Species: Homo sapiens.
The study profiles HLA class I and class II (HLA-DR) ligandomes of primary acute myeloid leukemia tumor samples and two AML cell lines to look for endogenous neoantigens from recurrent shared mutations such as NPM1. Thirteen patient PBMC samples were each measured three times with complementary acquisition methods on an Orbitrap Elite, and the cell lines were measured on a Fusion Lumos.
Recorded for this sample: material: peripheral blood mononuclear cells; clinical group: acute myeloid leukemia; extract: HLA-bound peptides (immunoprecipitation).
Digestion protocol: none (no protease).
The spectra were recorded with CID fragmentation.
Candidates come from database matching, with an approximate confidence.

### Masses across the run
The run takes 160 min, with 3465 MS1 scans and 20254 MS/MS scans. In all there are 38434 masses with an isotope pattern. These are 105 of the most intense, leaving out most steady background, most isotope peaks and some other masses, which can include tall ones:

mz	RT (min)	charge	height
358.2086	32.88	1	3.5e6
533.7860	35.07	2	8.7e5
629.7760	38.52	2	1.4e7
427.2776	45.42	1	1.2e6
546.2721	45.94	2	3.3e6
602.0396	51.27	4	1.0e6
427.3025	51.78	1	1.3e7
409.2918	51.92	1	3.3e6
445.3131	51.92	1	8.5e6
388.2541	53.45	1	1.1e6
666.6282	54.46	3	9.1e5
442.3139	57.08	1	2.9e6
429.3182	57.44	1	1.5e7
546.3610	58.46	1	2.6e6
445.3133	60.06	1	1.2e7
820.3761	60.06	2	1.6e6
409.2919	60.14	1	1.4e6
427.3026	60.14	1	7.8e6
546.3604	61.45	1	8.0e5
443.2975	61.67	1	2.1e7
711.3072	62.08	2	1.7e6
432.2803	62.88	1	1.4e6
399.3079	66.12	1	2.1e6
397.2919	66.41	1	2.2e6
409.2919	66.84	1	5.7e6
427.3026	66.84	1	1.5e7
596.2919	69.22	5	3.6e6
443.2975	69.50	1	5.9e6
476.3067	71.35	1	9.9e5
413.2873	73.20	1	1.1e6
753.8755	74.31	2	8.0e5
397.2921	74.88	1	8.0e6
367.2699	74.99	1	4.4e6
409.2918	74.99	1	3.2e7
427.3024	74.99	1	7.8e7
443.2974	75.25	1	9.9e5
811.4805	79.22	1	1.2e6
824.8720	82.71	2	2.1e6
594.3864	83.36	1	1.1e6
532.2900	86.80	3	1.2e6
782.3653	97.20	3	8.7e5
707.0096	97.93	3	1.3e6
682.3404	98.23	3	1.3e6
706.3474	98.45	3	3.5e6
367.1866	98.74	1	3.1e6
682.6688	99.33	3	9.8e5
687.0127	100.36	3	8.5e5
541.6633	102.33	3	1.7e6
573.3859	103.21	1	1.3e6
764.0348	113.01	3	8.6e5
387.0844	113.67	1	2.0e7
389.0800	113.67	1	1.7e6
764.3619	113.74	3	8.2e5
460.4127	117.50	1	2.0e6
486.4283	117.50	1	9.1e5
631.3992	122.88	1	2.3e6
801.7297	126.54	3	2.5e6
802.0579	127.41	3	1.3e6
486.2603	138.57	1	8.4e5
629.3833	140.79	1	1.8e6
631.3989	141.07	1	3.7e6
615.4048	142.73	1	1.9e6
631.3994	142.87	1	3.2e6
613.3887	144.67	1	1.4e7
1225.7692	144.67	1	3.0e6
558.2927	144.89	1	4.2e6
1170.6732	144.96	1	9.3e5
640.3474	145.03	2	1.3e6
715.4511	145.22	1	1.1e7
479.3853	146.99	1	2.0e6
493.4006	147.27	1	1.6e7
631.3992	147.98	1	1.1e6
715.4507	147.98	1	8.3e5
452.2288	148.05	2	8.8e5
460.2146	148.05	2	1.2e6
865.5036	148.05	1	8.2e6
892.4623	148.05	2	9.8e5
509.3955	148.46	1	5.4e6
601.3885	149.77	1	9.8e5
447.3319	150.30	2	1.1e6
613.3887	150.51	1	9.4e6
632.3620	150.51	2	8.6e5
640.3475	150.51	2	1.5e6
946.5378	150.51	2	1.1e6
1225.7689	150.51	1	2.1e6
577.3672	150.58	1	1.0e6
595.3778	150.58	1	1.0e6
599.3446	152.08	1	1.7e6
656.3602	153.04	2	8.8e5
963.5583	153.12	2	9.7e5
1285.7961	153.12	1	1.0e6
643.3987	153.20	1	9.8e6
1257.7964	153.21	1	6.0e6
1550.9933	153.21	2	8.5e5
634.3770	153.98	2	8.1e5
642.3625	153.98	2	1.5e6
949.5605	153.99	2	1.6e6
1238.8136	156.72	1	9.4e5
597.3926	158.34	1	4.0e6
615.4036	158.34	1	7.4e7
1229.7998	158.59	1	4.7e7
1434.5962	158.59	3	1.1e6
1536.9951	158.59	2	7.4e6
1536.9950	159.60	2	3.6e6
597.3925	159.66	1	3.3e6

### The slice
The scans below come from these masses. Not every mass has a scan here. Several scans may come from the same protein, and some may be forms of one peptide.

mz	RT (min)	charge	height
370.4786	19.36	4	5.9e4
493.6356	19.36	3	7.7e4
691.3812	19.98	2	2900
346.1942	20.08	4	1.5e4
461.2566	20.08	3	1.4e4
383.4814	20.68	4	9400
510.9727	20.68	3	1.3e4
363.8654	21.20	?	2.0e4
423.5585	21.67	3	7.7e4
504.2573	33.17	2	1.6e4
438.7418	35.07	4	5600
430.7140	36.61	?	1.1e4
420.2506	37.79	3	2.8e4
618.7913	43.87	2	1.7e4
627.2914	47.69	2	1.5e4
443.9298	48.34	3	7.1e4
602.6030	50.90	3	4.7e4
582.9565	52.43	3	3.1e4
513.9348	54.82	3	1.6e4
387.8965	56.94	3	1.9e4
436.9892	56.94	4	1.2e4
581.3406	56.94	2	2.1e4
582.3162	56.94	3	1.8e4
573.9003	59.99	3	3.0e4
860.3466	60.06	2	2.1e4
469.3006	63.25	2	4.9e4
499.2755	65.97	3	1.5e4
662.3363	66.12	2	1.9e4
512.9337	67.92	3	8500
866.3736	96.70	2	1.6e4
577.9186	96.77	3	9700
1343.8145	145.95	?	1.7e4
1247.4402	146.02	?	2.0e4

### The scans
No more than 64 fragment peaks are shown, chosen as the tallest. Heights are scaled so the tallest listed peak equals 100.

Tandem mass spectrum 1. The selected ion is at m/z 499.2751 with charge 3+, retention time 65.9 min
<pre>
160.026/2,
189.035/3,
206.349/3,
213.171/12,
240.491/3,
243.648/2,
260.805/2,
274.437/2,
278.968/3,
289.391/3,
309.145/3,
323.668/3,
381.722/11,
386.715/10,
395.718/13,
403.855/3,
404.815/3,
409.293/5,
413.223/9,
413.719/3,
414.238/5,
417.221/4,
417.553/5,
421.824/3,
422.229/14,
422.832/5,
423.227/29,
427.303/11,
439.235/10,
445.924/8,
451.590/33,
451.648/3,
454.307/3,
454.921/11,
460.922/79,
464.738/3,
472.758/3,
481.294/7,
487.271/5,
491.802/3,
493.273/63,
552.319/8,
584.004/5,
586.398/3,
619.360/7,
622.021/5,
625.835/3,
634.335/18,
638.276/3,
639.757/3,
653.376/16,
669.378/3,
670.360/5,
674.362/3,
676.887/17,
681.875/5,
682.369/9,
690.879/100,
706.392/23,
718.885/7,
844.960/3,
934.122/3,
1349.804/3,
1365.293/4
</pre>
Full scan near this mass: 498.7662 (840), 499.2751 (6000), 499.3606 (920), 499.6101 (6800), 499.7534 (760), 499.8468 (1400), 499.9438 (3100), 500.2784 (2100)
Ions assigned:
619.360	y5
706.392	y6 +S
422.229	y7 2+ +H
472.758	y8 2+ +T
670.360	y13 2+
481.294	b5
552.319	b6 +A
653.376	b7 +T
395.718	b8 2+ +H
439.235	b9 2+ +S
634.335	b12 2+ +SRF
690.879	b13 2+ +I
413.223	y7-H2O 2+
413.719	y7-NH3 2+
386.715	b8-H2O 2+
625.835	b12-NH3 2+
681.875	b13-H2O 2+
682.369	b13-NH3 2+
493.273	parent-H2O 3+
Best hit: RPGIGATHSSRFIP
Match confidence: 0.99
Runners-up: n/a
From: Small ribosomal subunit protein uS19 (RPS15, P62841)

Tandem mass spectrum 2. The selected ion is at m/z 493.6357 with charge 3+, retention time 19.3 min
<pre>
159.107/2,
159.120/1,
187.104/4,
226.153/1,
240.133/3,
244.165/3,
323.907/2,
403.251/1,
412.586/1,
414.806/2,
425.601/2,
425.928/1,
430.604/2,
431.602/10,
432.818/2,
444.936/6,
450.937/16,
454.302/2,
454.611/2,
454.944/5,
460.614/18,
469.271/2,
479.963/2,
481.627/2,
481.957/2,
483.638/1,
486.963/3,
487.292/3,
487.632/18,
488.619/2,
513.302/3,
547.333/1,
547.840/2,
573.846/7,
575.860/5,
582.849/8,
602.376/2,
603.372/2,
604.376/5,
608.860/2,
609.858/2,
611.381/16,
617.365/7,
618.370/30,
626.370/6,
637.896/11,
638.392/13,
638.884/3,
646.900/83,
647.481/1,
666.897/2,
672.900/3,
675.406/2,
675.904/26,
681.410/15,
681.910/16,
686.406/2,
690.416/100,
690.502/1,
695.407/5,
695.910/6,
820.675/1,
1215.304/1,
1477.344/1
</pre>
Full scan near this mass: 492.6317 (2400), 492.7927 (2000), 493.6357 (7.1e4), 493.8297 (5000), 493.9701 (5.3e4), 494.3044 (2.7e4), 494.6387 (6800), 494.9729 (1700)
Ions assigned:
244.165	y2 +PK
454.302	y4 +PL
575.860	y10 2+
611.381	y11 2+ +A
646.900	y12 2+ +A
431.602	y12 3+
690.416	y13 2+ +S
460.614	y13 3+
513.302	b10 2+
618.370	b12 2+ +PL
666.897	b13 2+ +P
226.153	y2-H2O
638.392	y12-NH3 2+
681.410	y13-H2O 2+
240.133	b3-H2O
609.858	b12-NH3 2+
487.632	parent-H2O 3+
681.910	y13-H2O 2+ iso1
Best hit: VSAAQRGKARPLPK
Match confidence: 0.99
Runners-up: n/a
From: Heterochromatin protein 1-binding protein 3 (HP1BP3, Q5SSJ5)

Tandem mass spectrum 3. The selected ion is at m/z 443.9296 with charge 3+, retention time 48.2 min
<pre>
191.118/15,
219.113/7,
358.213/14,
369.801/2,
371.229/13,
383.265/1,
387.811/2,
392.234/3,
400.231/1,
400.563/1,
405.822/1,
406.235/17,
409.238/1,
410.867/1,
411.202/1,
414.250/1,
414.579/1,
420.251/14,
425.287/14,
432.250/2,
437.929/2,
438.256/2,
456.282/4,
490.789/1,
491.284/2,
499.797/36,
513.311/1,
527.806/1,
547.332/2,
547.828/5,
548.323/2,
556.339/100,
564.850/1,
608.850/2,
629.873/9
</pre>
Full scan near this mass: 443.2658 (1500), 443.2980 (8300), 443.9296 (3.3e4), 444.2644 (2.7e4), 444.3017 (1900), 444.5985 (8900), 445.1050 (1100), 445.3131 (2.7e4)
Ions assigned:
513.311	y4
392.234	y6 2+ +RN
456.282	y7 2+ +K
499.797	y8 2+ +S
556.339	y9 2+ +L
371.229	y9 3+
629.873	y10 2+ +F
420.251	y10 3+
219.113	b2 +AF
409.238	b7 2+
490.789	y8-H2O 2+
491.284	y8-NH3 2+
547.828	y9-NH3 2+
400.231	b7-H2O 2+
191.118	a2
437.929	parent-H2O 3+
438.256	parent-NH3 3+
Best hit: AFLSKRNPRQI
Match confidence: 0.99
Runners-up: n/a
From: Large ribosomal subunit protein eL24 (RPL24, P83731)

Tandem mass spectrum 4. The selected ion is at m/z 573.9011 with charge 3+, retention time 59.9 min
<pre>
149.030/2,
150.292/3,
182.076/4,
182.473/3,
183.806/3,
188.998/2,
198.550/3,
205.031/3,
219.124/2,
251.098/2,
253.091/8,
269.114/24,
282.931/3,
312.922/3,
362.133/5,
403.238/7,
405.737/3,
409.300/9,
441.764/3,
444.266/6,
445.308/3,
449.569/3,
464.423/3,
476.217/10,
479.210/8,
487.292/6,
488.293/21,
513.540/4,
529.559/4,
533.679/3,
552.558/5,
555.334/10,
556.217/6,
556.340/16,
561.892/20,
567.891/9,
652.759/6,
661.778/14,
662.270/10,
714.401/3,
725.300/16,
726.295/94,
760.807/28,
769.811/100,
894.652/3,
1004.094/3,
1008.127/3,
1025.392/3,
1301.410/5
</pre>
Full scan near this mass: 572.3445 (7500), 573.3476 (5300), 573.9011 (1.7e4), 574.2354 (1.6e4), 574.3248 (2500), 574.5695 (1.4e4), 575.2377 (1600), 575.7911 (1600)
Ions assigned:
269.114	y2 +SY
253.091	b2 +DH
479.210	b9 2+
661.778	b12 2+ +DSY
726.295	b13 2+ +E
769.811	b14 2+ +S
251.098	y2-H2O
725.300	y13-H2O 2+
652.759	b12-H2O 2+
760.807	b14-H2O 2+
567.891	parent-H2O 3+
Best hit: DHPSGGSYRDSYESY
Match confidence: 0.90
Runners-up: n/a
From: RNA-binding motif protein, X chromosome (RBMX, P38159) (or a close relative)

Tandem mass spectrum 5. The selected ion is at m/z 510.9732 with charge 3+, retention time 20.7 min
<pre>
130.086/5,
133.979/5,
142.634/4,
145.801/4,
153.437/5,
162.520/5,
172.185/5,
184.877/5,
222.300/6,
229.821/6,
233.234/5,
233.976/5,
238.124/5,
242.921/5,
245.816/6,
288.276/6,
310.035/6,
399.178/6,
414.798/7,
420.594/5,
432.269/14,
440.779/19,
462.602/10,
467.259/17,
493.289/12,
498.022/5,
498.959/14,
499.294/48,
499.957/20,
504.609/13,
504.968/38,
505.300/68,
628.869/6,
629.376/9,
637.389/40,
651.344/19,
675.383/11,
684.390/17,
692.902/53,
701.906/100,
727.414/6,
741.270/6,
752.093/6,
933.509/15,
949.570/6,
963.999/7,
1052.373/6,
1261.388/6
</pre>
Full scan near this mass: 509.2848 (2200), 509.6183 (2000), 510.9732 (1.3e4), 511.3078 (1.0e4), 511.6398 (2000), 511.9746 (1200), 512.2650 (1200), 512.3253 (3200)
Ions assigned:
651.344	y6
933.509	y9 +PGK
467.259	y9 2+
637.389	y12 2+ +VKL
701.906	y13 2+ +E
440.779	b8 2+
692.902	b13 2+
130.086	y1-NH3
628.869	y12-NH3 2+
432.269	b8-NH3 2+
684.390	b13-NH3 2+
504.968	parent-H2O 3+
505.300	parent-NH3 3+
629.376	y12-NH3 2+ iso1
Best hit: KEVKLPGKGKSTMK
Match confidence: 0.90
Runners-up: n/a
From: Heterochromatin protein 1-binding protein 3 (HP1BP3, Q5SSJ5)

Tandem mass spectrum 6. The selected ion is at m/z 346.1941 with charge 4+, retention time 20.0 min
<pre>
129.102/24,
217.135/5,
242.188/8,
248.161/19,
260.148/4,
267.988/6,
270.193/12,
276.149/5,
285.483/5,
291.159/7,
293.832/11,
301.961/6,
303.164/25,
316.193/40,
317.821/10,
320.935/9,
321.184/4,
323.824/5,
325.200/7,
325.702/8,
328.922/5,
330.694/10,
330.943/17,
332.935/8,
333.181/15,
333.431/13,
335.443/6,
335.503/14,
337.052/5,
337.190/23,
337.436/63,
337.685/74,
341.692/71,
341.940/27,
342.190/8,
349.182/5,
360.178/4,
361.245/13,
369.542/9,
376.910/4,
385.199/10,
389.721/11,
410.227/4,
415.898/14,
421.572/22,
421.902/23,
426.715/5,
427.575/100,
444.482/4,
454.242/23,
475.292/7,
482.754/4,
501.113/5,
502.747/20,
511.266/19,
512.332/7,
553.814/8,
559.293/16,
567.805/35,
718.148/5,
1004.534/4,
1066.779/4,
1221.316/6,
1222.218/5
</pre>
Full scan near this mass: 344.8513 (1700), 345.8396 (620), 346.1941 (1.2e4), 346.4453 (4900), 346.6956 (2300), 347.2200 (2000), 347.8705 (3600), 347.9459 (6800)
Ions assigned:
248.161	y2 +KT
361.245	y3 +L
475.292	y4 +N
270.193	b2 +RL
512.332	b4 +NK
325.200	b5 2+ +H
217.135	b5 3+
389.721	b6 2+ +E
260.148	b6 3+
454.242	b7 2+ +E
303.164	b7 3+
511.266	b8 2+ +N
567.805	b9 2+ +L
421.572	b10 3+ +K
426.715	y7-H2O 2+
316.193	b5-H2O 2+
502.747	b8-NH3 2+
559.293	b9-NH3 2+
341.692	parent-H2O 4+
341.940	parent-NH3 4+
342.190	parent-NH3 4+ iso1
Best hit: RLNKHEENLKT
Match confidence: 0.99
Runners-up: n/a
From: Large ribosomal subunit protein uL29 (RPL35, P42766)

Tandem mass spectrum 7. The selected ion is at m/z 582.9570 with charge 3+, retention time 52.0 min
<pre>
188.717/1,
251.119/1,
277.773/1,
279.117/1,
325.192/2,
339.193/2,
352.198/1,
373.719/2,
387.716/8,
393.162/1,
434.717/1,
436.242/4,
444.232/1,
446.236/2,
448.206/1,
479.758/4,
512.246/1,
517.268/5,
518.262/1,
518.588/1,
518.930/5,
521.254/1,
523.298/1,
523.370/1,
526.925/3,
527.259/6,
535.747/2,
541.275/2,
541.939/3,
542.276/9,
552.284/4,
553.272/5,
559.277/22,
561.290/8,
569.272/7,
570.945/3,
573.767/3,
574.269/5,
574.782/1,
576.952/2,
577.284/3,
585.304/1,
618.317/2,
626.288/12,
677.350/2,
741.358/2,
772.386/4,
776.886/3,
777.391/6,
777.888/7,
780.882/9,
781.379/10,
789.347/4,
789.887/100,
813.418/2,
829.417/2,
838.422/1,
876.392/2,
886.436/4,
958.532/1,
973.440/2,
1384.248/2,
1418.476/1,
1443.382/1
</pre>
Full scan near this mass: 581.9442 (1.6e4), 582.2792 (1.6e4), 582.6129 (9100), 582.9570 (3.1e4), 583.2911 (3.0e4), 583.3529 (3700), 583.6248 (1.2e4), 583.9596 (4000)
Ions assigned:
512.246	y4
569.272	y5 +G
626.288	y6 +G
789.347	y7 +Y
876.392	y8 +S
973.440	y9 +P
535.747	y10 2+ +P
741.358	y14 2+
789.887	y15 2+ +P
526.925	y15 3+
838.422	y16 2+ +P
559.277	y16 3+
523.298	b5
339.193	b7 2+ +GP
387.716	b8 2+ +P
436.242	b9 2+ +P
479.758	b10 2+ +S
561.290	b11 2+ +Y
618.317	b13 2+ +GG
780.882	y15-H2O 2+
781.379	y15-NH3 2+
829.417	y16-H2O 2+
552.284	b11-H2O 2+
576.952	parent-H2O 3+
577.284	parent-NH3 3+
Best hit: APPTRGPPPSYGGSSRY
Match confidence: 0.99
Runners-up: n/a
From: RNA-binding motif protein, X chromosome (RBMX, P38159)

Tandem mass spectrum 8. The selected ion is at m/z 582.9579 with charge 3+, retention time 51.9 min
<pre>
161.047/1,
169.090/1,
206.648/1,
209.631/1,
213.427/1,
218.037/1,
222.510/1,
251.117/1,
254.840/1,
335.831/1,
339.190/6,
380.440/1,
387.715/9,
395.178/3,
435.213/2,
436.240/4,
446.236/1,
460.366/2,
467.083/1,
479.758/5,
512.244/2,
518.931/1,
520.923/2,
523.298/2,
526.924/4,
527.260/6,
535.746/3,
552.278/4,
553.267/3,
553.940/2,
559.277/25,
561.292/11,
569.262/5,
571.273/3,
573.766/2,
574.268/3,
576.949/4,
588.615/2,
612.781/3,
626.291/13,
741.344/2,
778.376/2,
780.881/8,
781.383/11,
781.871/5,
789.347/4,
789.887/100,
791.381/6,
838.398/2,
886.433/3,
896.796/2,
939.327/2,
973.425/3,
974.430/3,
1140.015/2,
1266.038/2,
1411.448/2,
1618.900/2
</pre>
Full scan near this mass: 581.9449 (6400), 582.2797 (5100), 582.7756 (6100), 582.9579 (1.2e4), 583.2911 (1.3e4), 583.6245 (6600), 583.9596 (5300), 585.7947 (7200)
The same precursor as scan 7 and at about the same time. Shared peaks include scan 7's y5, y6, y7, y9, y10 2+, y15 2+, y15 3+ and y16 3+.
Ions assigned:
512.244	y4
569.262	y5 +G
626.291	y6 +G
789.347	y7 +Y
395.178	y7 2+
973.425	y9 +PS
535.746	y10 2+ +P
612.781	y12 2+ +GP
789.887	y15 2+ +PTR
526.924	y15 3+
838.398	y16 2+ +P
559.277	y16 3+
523.298	b5
339.190	b7 2+ +GP
387.715	b8 2+ +P
436.240	b9 2+ +P
479.758	b10 2+ +S
561.292	b11 2+ +Y
780.881	y15-H2O 2+
781.383	y15-NH3 2+
552.278	b11-H2O 2+
576.949	parent-H2O 3+
527.260	y15 3+ iso1
974.430	y9 iso1
Best hit: APPTRGPPPSYGGSSRY
Match confidence: 0.99
Runners-up: n/a
From: RNA-binding motif protein, X chromosome (RBMX, P38159)

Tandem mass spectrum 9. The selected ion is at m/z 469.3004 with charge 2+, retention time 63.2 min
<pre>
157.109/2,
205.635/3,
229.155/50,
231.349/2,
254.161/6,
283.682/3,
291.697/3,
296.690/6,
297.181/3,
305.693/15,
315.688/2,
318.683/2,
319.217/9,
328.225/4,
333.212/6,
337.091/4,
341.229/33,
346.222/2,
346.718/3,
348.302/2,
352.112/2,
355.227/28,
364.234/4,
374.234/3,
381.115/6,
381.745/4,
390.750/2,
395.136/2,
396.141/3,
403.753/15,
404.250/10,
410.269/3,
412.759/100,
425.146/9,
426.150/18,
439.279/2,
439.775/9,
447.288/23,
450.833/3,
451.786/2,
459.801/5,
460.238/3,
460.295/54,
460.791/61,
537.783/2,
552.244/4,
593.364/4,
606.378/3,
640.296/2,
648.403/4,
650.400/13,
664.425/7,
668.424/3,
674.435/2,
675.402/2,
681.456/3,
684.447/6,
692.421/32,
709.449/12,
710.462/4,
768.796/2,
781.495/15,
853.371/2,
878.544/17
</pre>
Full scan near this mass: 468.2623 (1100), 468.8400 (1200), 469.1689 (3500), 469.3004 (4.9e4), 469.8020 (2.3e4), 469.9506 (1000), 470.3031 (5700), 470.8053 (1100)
Ions assigned:
229.155	y2 +PL
328.225	y3 +V
684.447	y6 +RVT
781.495	y7 +P
254.161	b2 +RP
305.693	b5 2+ +RVT
709.449	b6 +V
355.227	b6 2+
403.753	b7 2+ +P
296.690	b5-H2O 2+
297.181	b5-NH3 2+
692.421	b6-NH3
346.222	b6-H2O 2+
346.718	b6-NH3 2+
681.456	a6
460.295	parent-H2O 2+
460.791	parent-NH3 2+
650.400	int. PRVTVP
Best hit: RPRVTVPL
Match confidence: 0.95
Runners-up: n/a
From: RNA-binding protein Raly (RALY, Q9UKM9)

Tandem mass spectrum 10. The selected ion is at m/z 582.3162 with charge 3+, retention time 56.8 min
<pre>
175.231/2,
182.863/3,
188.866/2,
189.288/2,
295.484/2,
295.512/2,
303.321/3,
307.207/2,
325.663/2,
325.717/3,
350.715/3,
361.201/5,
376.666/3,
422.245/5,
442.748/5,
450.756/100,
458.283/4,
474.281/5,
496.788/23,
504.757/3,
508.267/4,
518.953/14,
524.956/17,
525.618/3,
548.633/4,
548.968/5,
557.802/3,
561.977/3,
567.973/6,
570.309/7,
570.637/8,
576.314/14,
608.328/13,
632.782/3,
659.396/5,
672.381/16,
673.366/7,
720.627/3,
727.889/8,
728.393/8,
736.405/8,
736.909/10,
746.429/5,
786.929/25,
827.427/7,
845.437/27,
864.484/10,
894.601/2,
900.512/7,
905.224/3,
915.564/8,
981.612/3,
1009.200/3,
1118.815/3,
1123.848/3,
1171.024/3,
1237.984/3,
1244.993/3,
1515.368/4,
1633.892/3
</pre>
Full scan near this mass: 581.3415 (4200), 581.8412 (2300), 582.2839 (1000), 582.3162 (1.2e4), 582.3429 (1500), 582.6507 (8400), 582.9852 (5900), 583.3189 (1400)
Ions assigned:
361.201	y2 +WR
474.281	y3 +L
659.396	y5 +GK
746.429	y6 +S
422.245	y7 2+ +P
900.512	y8 +G
450.756	y8 2+
508.267	y9 2+ +D
557.802	y10 2+ +V
608.328	y11 2+ +T
672.381	y12 2+ +K
736.405	y13 2+ +Q
786.929	y14 2+ +T
524.956	y14 3+
548.633	y15 3+ +A
845.437	b8
727.889	y13-NH3 2+
827.427	b8-H2O
576.314	parent-H2O 3+
548.968	y15 3+ iso1
728.393	y13-NH3 2+ iso1
736.909	y13 2+ iso1
Best hit: TATQKTVDGPSGKLWR
Match confidence: 0.99
Runners-up: n/a
From: Glyceraldehyde-3-phosphate dehydrogenase (GAPDH, P04406)

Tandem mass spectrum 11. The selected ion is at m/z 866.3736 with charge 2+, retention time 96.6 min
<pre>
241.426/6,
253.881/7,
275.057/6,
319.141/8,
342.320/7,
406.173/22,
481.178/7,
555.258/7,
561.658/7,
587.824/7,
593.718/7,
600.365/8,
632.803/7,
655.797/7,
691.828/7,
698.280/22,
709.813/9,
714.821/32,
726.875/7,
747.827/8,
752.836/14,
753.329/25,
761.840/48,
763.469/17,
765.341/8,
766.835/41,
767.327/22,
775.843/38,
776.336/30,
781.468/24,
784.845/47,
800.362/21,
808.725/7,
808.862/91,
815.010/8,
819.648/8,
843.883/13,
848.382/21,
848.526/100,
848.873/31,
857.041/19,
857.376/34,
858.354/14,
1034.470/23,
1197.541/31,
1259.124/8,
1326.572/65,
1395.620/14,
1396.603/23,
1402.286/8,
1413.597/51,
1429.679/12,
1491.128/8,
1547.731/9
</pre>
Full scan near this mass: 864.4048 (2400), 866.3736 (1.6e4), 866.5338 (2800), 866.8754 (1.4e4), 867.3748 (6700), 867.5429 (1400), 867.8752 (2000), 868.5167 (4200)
Ions assigned:
319.141	y2 +HY
406.173	y3 +S
698.280	y5 +YE
714.821	y10 2+
765.341	y11 2+ +T
808.862	y12 2+ +S
848.382	b7
1034.470	b8 +W
1197.541	b9 +Y
1326.572	b10 +E
1413.597	b11 +S
775.843	b12 2+ +H
800.362	y12-NH3 2+
1395.620	b11-H2O
1396.603	b11-NH3
766.835	b12-H2O 2+
767.327	b12-NH3 2+
857.376	parent-H2O 2+
Best hit: DSTPYRQWYESHY
Match confidence: 0.99
Runners-up: n/a
From: Small ribosomal subunit protein eS8 (RPS8, P62241)

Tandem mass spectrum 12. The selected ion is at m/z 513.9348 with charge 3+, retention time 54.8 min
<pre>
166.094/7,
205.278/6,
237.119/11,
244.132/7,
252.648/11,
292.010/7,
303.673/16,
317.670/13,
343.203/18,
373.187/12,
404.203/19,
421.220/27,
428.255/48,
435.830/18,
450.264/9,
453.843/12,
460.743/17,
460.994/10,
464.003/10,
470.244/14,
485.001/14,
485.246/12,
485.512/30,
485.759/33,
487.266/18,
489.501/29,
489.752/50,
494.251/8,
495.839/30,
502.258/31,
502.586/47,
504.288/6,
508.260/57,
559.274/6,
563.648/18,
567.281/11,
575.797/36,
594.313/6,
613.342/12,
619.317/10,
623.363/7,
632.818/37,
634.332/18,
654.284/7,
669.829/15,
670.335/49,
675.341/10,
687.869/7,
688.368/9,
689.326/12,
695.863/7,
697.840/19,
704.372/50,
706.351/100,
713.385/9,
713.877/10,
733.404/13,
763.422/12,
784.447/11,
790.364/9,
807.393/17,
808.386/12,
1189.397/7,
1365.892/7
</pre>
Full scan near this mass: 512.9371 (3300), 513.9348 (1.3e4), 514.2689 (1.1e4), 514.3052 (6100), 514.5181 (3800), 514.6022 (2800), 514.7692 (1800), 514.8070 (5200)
Ions assigned:
504.288	y4
252.648	y4 2+
619.317	y5 +D
706.351	y6 +S
807.393	y7 +T
404.203	y7 2+
575.797	y10 2+ +PFV
632.818	y11 2+ +N
487.266	b4
244.132	b4 2+
634.332	b5 +F
317.670	b5 2+
733.404	b6 +V
704.372	b12 2+
689.326	y6-NH3
790.364	y7-NH3
567.281	y10-NH3 2+
697.840	y12-NH3 2+
373.187	b3-NH3
470.244	b4-NH3
695.863	b12-NH3 2+
508.260	parent-NH3 3+
Best hit: KFNPFVTSDRSKN
Match confidence: 0.99
Runners-up: n/a
From: Large ribosomal subunit protein uL24 (RPL26, P61254) (or a close relative)

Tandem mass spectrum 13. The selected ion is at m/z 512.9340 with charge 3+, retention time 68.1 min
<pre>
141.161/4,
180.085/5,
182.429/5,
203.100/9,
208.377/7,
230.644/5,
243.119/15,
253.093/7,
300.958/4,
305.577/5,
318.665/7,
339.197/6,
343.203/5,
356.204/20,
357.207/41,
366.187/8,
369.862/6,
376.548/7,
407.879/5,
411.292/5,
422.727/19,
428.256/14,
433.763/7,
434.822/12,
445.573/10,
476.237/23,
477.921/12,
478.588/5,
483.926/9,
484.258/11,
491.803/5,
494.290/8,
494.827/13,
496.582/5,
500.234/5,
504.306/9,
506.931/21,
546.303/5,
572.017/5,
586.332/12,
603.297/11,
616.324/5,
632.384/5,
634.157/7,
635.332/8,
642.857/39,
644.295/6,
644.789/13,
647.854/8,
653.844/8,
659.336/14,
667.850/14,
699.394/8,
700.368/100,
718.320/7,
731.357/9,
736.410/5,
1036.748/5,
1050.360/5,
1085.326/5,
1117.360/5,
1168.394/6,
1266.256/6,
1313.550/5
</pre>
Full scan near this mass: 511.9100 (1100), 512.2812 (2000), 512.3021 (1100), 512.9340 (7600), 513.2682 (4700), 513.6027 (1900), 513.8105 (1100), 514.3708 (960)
Ions assigned:
203.100	y2 +PS
586.332	y5 +RNL
642.857	y11 2+
700.368	y12 2+ +D
253.093	b2 +HD
318.665	b5 2+ +NLR
476.237	b8 2+ +SLD
667.850	b11 2+ +RNL
659.336	b11-NH3 2+
506.931	parent-H2O 3+
Best hit: HDNLRSLDRNLPS
Match confidence: 0.90
Runners-up: n/a
From: Serglycin (SRGN, P10124)

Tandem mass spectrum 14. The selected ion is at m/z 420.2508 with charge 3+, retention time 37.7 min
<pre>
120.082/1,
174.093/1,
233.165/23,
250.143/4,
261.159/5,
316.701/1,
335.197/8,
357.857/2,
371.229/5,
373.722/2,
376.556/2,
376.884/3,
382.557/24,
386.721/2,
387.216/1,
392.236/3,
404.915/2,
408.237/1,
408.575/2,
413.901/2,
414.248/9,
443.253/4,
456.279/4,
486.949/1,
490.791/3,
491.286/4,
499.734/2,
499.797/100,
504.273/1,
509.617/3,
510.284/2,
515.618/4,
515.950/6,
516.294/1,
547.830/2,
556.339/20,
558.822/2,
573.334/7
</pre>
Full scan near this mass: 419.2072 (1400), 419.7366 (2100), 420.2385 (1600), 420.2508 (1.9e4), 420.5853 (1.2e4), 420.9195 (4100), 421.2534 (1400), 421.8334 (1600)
Compared with scan 3, this peptide measures about 71.04 Da lighter. Shared peaks include that scan's y6 2+, y7 2+, y8 2+, y9 2+ and y9 3+. Shifted by that mass, divided by the ion's charge: scan 3's b7 2+ to 373.722 (b6 2+ here).
Ions assigned:
392.236	y6 2+
456.279	y7 2+ +K
499.797	y8 2+ +S
556.339	y9 2+ +L
371.229	y9 3+
261.159	b2 +FL
316.701	b5 2+ +SKR
373.722	b6 2+ +N
490.791	y8-H2O 2+
547.830	y9-NH3 2+
491.286	b8-H2O 2+
233.165	a2
414.248	parent-H2O 3+
120.082	imm(F)
Best hit: FLSKRNPRQI
Match confidence: 0.99
Runners-up: n/a
From: Large ribosomal subunit protein eL24 (RPL24, P83731)

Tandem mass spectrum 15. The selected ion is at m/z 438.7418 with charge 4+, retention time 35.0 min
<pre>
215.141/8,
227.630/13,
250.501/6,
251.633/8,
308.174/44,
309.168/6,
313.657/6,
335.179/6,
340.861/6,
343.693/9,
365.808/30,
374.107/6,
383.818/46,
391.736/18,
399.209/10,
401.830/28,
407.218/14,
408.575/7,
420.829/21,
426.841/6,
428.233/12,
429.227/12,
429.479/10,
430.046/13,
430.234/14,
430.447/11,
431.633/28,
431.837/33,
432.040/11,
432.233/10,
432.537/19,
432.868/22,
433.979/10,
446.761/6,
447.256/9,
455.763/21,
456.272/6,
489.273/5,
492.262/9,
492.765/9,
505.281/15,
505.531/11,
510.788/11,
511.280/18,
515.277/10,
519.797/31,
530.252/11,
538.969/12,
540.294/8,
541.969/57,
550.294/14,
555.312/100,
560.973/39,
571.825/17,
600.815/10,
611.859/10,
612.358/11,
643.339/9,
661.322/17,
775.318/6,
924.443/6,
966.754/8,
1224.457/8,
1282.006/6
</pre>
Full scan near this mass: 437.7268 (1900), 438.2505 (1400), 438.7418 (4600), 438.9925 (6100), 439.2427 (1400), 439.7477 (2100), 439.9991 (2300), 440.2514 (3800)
Ions assigned:
612.358	y5
391.736	y7 2+ +AV
455.763	y8 2+ +Q
519.797	y9 2+ +Q
555.312	y10 2+ +A
611.859	y11 2+ +L
541.969	y14 3+ +NRM
560.973	y15 3+ +G
399.209	b4
530.252	b5 +M
643.339	b6 +L
446.761	y8-H2O 2+
447.256	y8-NH3 2+
510.788	y9-H2O 2+
511.280	y9-NH3 2+
313.657	b6-NH3 2+
515.277	int. NRML
Best hit: AGNRMLAQQAVKRTAH
Match confidence: 0.99
Runners-up: n/a
From: Dolichyl-diphosphooligosaccharide--protein glycosyltransferase subunit 2 (RPN2, P04844)

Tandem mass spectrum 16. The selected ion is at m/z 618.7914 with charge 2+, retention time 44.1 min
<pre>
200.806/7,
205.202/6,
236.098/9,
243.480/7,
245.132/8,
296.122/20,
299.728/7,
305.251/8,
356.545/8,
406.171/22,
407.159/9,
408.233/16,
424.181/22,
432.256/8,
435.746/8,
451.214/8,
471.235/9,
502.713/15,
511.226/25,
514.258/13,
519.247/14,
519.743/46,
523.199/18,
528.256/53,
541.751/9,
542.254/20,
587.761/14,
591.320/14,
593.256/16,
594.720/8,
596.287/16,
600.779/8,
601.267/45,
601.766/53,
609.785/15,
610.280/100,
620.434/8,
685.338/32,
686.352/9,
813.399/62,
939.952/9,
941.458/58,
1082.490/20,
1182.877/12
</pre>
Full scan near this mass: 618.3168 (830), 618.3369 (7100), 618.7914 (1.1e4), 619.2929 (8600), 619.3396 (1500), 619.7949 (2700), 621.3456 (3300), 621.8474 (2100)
Ions assigned:
296.122	y2 +NY
424.181	y3 +Q
1082.490	y8
541.751	y8 2+
408.233	b4
685.338	b6 +NY
813.399	b7 +Q
941.458	b8 +Q
471.235	b8 2+
528.256	b9 2+ +N
406.171	y3-H2O
407.159	y3-NH3
519.247	b9-H2O 2+
519.743	b9-NH3 2+
609.785	parent-H2O 2+
610.280	parent-NH3 2+
Best hit: GPPRNYQQNY
Match confidence: 0.99
Runners-up: n/a
From: Y-box-binding protein 1 (YBX1, P67809)

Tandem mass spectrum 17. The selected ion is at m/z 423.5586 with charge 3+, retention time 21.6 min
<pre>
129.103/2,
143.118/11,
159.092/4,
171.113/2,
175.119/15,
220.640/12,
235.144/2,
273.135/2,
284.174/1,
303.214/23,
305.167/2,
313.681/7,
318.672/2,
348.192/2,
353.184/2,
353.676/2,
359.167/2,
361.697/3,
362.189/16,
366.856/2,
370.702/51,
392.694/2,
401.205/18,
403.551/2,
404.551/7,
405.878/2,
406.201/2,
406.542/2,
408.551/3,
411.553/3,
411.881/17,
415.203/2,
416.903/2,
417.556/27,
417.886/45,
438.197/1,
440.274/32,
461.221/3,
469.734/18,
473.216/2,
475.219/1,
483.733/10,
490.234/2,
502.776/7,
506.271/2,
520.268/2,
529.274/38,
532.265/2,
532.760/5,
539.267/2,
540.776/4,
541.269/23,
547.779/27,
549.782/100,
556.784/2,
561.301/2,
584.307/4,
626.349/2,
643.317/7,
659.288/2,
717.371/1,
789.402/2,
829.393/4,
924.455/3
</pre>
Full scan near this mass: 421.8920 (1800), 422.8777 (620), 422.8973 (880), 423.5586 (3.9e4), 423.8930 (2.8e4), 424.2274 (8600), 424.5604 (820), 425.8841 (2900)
Ions assigned:
175.119	y1 +R
303.214	y2 +K
440.274	y3 +H
220.640	y3 2+
626.349	y4 +W
313.681	y4 2+
370.702	y5 2+ +N
506.271	y7 2+ +RD
549.782	y8 2+ +S
366.856	y8 3+
404.551	y9 3+ +I
171.113	b2 +GI
529.274	b5 +SRD
643.317	b6 +N
829.393	b7 +W
415.203	b7 2+
483.733	b8 2+ +H
547.779	b9 2+ +K
305.167	y4-NH3 2+
362.189	y5-NH3 2+
540.776	y8-H2O 2+
541.269	y8-NH3 2+
406.201	b7-H2O 2+
475.219	b8-NH3 2+
539.267	b9-NH3 2+
143.118	a2
417.556	parent-H2O 3+
417.886	parent-NH3 3+
359.167	int. SRD
159.092	imm(W)
Best hit: GISRDNWHKR
Match confidence: 0.99
Runners-up: n/a
From: Small ribosomal subunit protein eS8 (RPS8, P62241)

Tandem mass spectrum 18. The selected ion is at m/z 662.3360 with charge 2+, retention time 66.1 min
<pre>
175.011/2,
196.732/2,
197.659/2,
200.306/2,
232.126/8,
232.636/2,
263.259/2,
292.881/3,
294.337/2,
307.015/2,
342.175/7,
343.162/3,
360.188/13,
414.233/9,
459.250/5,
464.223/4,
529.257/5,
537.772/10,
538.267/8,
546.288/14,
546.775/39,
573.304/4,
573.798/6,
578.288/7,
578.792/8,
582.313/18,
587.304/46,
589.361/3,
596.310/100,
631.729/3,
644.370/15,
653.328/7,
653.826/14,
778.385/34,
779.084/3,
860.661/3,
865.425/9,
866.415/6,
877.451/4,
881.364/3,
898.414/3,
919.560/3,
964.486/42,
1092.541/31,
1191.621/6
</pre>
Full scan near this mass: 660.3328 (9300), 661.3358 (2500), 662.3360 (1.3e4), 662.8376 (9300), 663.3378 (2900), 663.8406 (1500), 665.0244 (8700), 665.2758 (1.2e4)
Ions assigned:
232.126	y2 +VN
360.188	y3 +Q
459.250	y4 +V
546.288	y5 +S
464.223	b4
778.385	b8
865.425	b9 +S
964.486	b10 +V
1092.541	b11 +Q
546.775	b11 2+
1191.621	b12 +V
596.310	b12 2+
342.175	y3-H2O
343.162	y3-NH3
529.257	y5-NH3
537.772	b11-H2O 2+
538.267	b11-NH3 2+
587.304	b12-H2O 2+
653.328	parent-H2O 2+
653.826	parent-NH3 2+
414.233	int. SVQV
Best hit: GSYRGGSISVQVN
Match confidence: 0.99
Runners-up: n/a
From: Nucleolar and coiled-body phosphoprotein 1 (NOLC1, Q14978)

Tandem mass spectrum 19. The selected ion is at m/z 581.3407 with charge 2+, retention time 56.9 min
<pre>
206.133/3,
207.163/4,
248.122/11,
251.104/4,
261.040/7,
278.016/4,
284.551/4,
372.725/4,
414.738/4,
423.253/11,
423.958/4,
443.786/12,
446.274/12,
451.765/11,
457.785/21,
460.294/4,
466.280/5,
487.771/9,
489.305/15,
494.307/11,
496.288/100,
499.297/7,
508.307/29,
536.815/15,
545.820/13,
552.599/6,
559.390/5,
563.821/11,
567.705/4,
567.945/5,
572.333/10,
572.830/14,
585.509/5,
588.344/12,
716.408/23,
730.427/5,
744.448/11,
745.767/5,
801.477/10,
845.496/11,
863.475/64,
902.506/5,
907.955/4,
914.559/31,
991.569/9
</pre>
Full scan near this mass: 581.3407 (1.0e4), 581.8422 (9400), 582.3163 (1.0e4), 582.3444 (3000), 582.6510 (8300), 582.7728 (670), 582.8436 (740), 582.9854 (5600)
Ions assigned:
248.122	y3 +TGA
588.344	y6 +RAI
716.408	y7 +Q
863.475	y8 +F
991.569	y9 +K
496.288	y9 2+
545.820	y10 2+ +V
446.274	b4
730.427	b6 +QR
801.477	b7 +A
914.559	b8 +I
457.785	b8 2+
508.307	b9 2+ +T
536.815	b10 2+ +G
487.771	y9-NH3 2+
499.297	b9-H2O 2+
572.333	parent-H2O 2+
572.830	parent-NH3 2+
Best hit: AVKFQRAITGA
Match confidence: 0.99
Runners-up: n/a
From: Large ribosomal subunit protein eL24 (RPL24, P83731)

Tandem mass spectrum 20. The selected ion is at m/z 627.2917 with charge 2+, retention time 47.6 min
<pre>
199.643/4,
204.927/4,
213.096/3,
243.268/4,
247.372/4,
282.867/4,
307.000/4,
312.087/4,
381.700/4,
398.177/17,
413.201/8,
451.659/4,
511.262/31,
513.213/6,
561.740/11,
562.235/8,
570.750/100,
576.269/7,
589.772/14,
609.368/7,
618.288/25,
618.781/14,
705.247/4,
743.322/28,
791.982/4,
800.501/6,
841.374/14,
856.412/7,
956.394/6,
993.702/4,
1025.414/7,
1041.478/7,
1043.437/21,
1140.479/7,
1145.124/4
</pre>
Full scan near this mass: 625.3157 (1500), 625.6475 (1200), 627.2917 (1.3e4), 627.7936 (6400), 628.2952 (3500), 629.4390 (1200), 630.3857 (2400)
Ions assigned:
213.096	y2 +HG
398.177	y4 +GQ
511.262	y5 +L
841.374	y8 +SQD
956.394	y9 +D
1043.437	y10 +S
1140.479	y11 +P
570.750	y11 2+
413.201	b4
743.322	b7 +SQD
856.412	b8 +L
1041.478	b10 +GQ
589.772	b11 2+ +H
1025.414	y10-H2O
513.213	y10-H2O 2+
561.740	y11-H2O 2+
562.235	y11-NH3 2+
618.288	parent-H2O 2+
618.781	parent-NH3 2+
Best hit: LPSDSQDLGQHG
Match confidence: 0.99
Runners-up: n/a
From: Serglycin (SRGN, P10124)

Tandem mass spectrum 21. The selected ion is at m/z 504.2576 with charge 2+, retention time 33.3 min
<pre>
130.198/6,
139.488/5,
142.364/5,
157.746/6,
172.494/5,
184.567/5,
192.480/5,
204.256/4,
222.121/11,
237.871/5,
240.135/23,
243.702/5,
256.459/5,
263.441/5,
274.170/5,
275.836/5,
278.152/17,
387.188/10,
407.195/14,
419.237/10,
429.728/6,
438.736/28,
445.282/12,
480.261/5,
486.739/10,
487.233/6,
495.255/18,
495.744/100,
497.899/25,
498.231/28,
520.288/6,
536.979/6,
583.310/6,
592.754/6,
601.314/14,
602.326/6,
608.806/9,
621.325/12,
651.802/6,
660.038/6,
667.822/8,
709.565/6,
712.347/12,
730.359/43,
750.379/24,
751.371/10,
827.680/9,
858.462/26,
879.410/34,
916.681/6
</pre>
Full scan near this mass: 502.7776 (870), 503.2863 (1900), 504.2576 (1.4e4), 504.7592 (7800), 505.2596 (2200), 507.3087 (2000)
Ions assigned:
278.152	y2 +KM
407.195	y3 +E
520.288	y4 +I
621.325	y5 +T
750.379	y6 +E
879.410	y7 +E
387.188	b3 +KEE
601.314	b5 +TI
730.359	b6 +E
858.462	b7 +K
429.728	b7 2+
240.135	b2-H2O
583.310	b5-H2O
712.347	b6-H2O
495.255	parent-H2O 2+
495.744	parent-NH3 2+
Best hit: KEETIEKM
Match confidence: 0.99
Runners-up: n/a
From: Large ribosomal subunit protein uL24 (RPL26, P61254)

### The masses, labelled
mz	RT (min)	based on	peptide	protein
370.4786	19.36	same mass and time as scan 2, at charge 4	VSAAQRGKARPLPK	HP1BP3
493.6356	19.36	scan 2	VSAAQRGKARPLPK	HP1BP3
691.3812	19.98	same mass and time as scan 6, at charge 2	RLNKHEENLKT	RPL35
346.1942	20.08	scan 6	RLNKHEENLKT	RPL35
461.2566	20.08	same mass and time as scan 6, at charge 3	RLNKHEENLKT	RPL35
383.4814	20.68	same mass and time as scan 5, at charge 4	KEVKLPGKGKSTMK	HP1BP3
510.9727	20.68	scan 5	KEVKLPGKGKSTMK	HP1BP3
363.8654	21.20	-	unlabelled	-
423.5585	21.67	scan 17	GISRDNWHKR	RPS8
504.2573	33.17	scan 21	KEETIEKM	RPL26
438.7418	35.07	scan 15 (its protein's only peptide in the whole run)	AGNRMLAQQAVKRTAH	RPN2 (rests on one peptide)
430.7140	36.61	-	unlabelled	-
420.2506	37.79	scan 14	FLSKRNPRQI	RPL24
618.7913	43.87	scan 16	GPPRNYQQNY	YBX1
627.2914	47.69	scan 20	LPSDSQDLGQHG	SRGN
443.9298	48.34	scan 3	AFLSKRNPRQI	RPL24
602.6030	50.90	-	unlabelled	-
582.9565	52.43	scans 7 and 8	APPTRGPPPSYGGSSRY	RBMX
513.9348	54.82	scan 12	KFNPFVTSDRSKN	RPL26 (or a close relative)
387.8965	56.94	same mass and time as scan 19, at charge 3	AVKFQRAITGA	RPL24
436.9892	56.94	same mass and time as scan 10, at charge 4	TATQKTVDGPSGKLWR	GAPDH
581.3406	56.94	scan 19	AVKFQRAITGA	RPL24
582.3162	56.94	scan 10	TATQKTVDGPSGKLWR	GAPDH
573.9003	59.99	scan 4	DHPSGGSYRDSYESY	RBMX (or a close relative)
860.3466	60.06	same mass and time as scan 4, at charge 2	DHPSGGSYRDSYESY	RBMX (or a close relative)
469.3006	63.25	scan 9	RPRVTVPL	RALY
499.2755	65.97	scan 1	RPGIGATHSSRFIP	RPS15
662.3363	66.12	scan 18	GSYRGGSISVQVN	NOLC1
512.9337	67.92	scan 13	HDNLRSLDRNLPS	SRGN
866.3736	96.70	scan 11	DSTPYRQWYESHY	RPS8
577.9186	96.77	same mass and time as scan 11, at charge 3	DSTPYRQWYESHY	RPS8
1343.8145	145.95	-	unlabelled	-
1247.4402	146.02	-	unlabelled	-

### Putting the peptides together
- Scans 2 and 5: 2 peptides of Heterochromatin protein 1-binding protein 3 (HP1BP3, Q5SSJ5). These scans cover residues 483-496 and 533-546 of its 553 residues.
- Scans 3, 14 and 19: 3 peptides of Large ribosomal subunit protein eL24 (RPL24, P83731). These scans cover residues 39-49 and 75-85 of its 157 residues.
- Scans 4, 7 and 8: 2 peptides of RNA-binding motif protein, X chromosome (RBMX, P38159). These scans cover residues 274-288 and 294-310 of its 391 residues. 1 of the peptides could also come from a close relative.
- Scans 11 and 17: 2 peptides of Small ribosomal subunit protein eS8 (RPS8, P62241). These scans cover residues 2-11 and 105-117 of its 208 residues.
- Scans 12 and 21: 2 peptides of Large ribosomal subunit protein uL24 (RPL26, P61254). These scans cover residues 2-14 and 136-143 of its 145 residues. 1 of the peptides could also come from a close relative.
- Scans 13 and 20: 2 peptides of Serglycin (SRGN, P10124). These scans cover residues 130-151 of its 158 residues.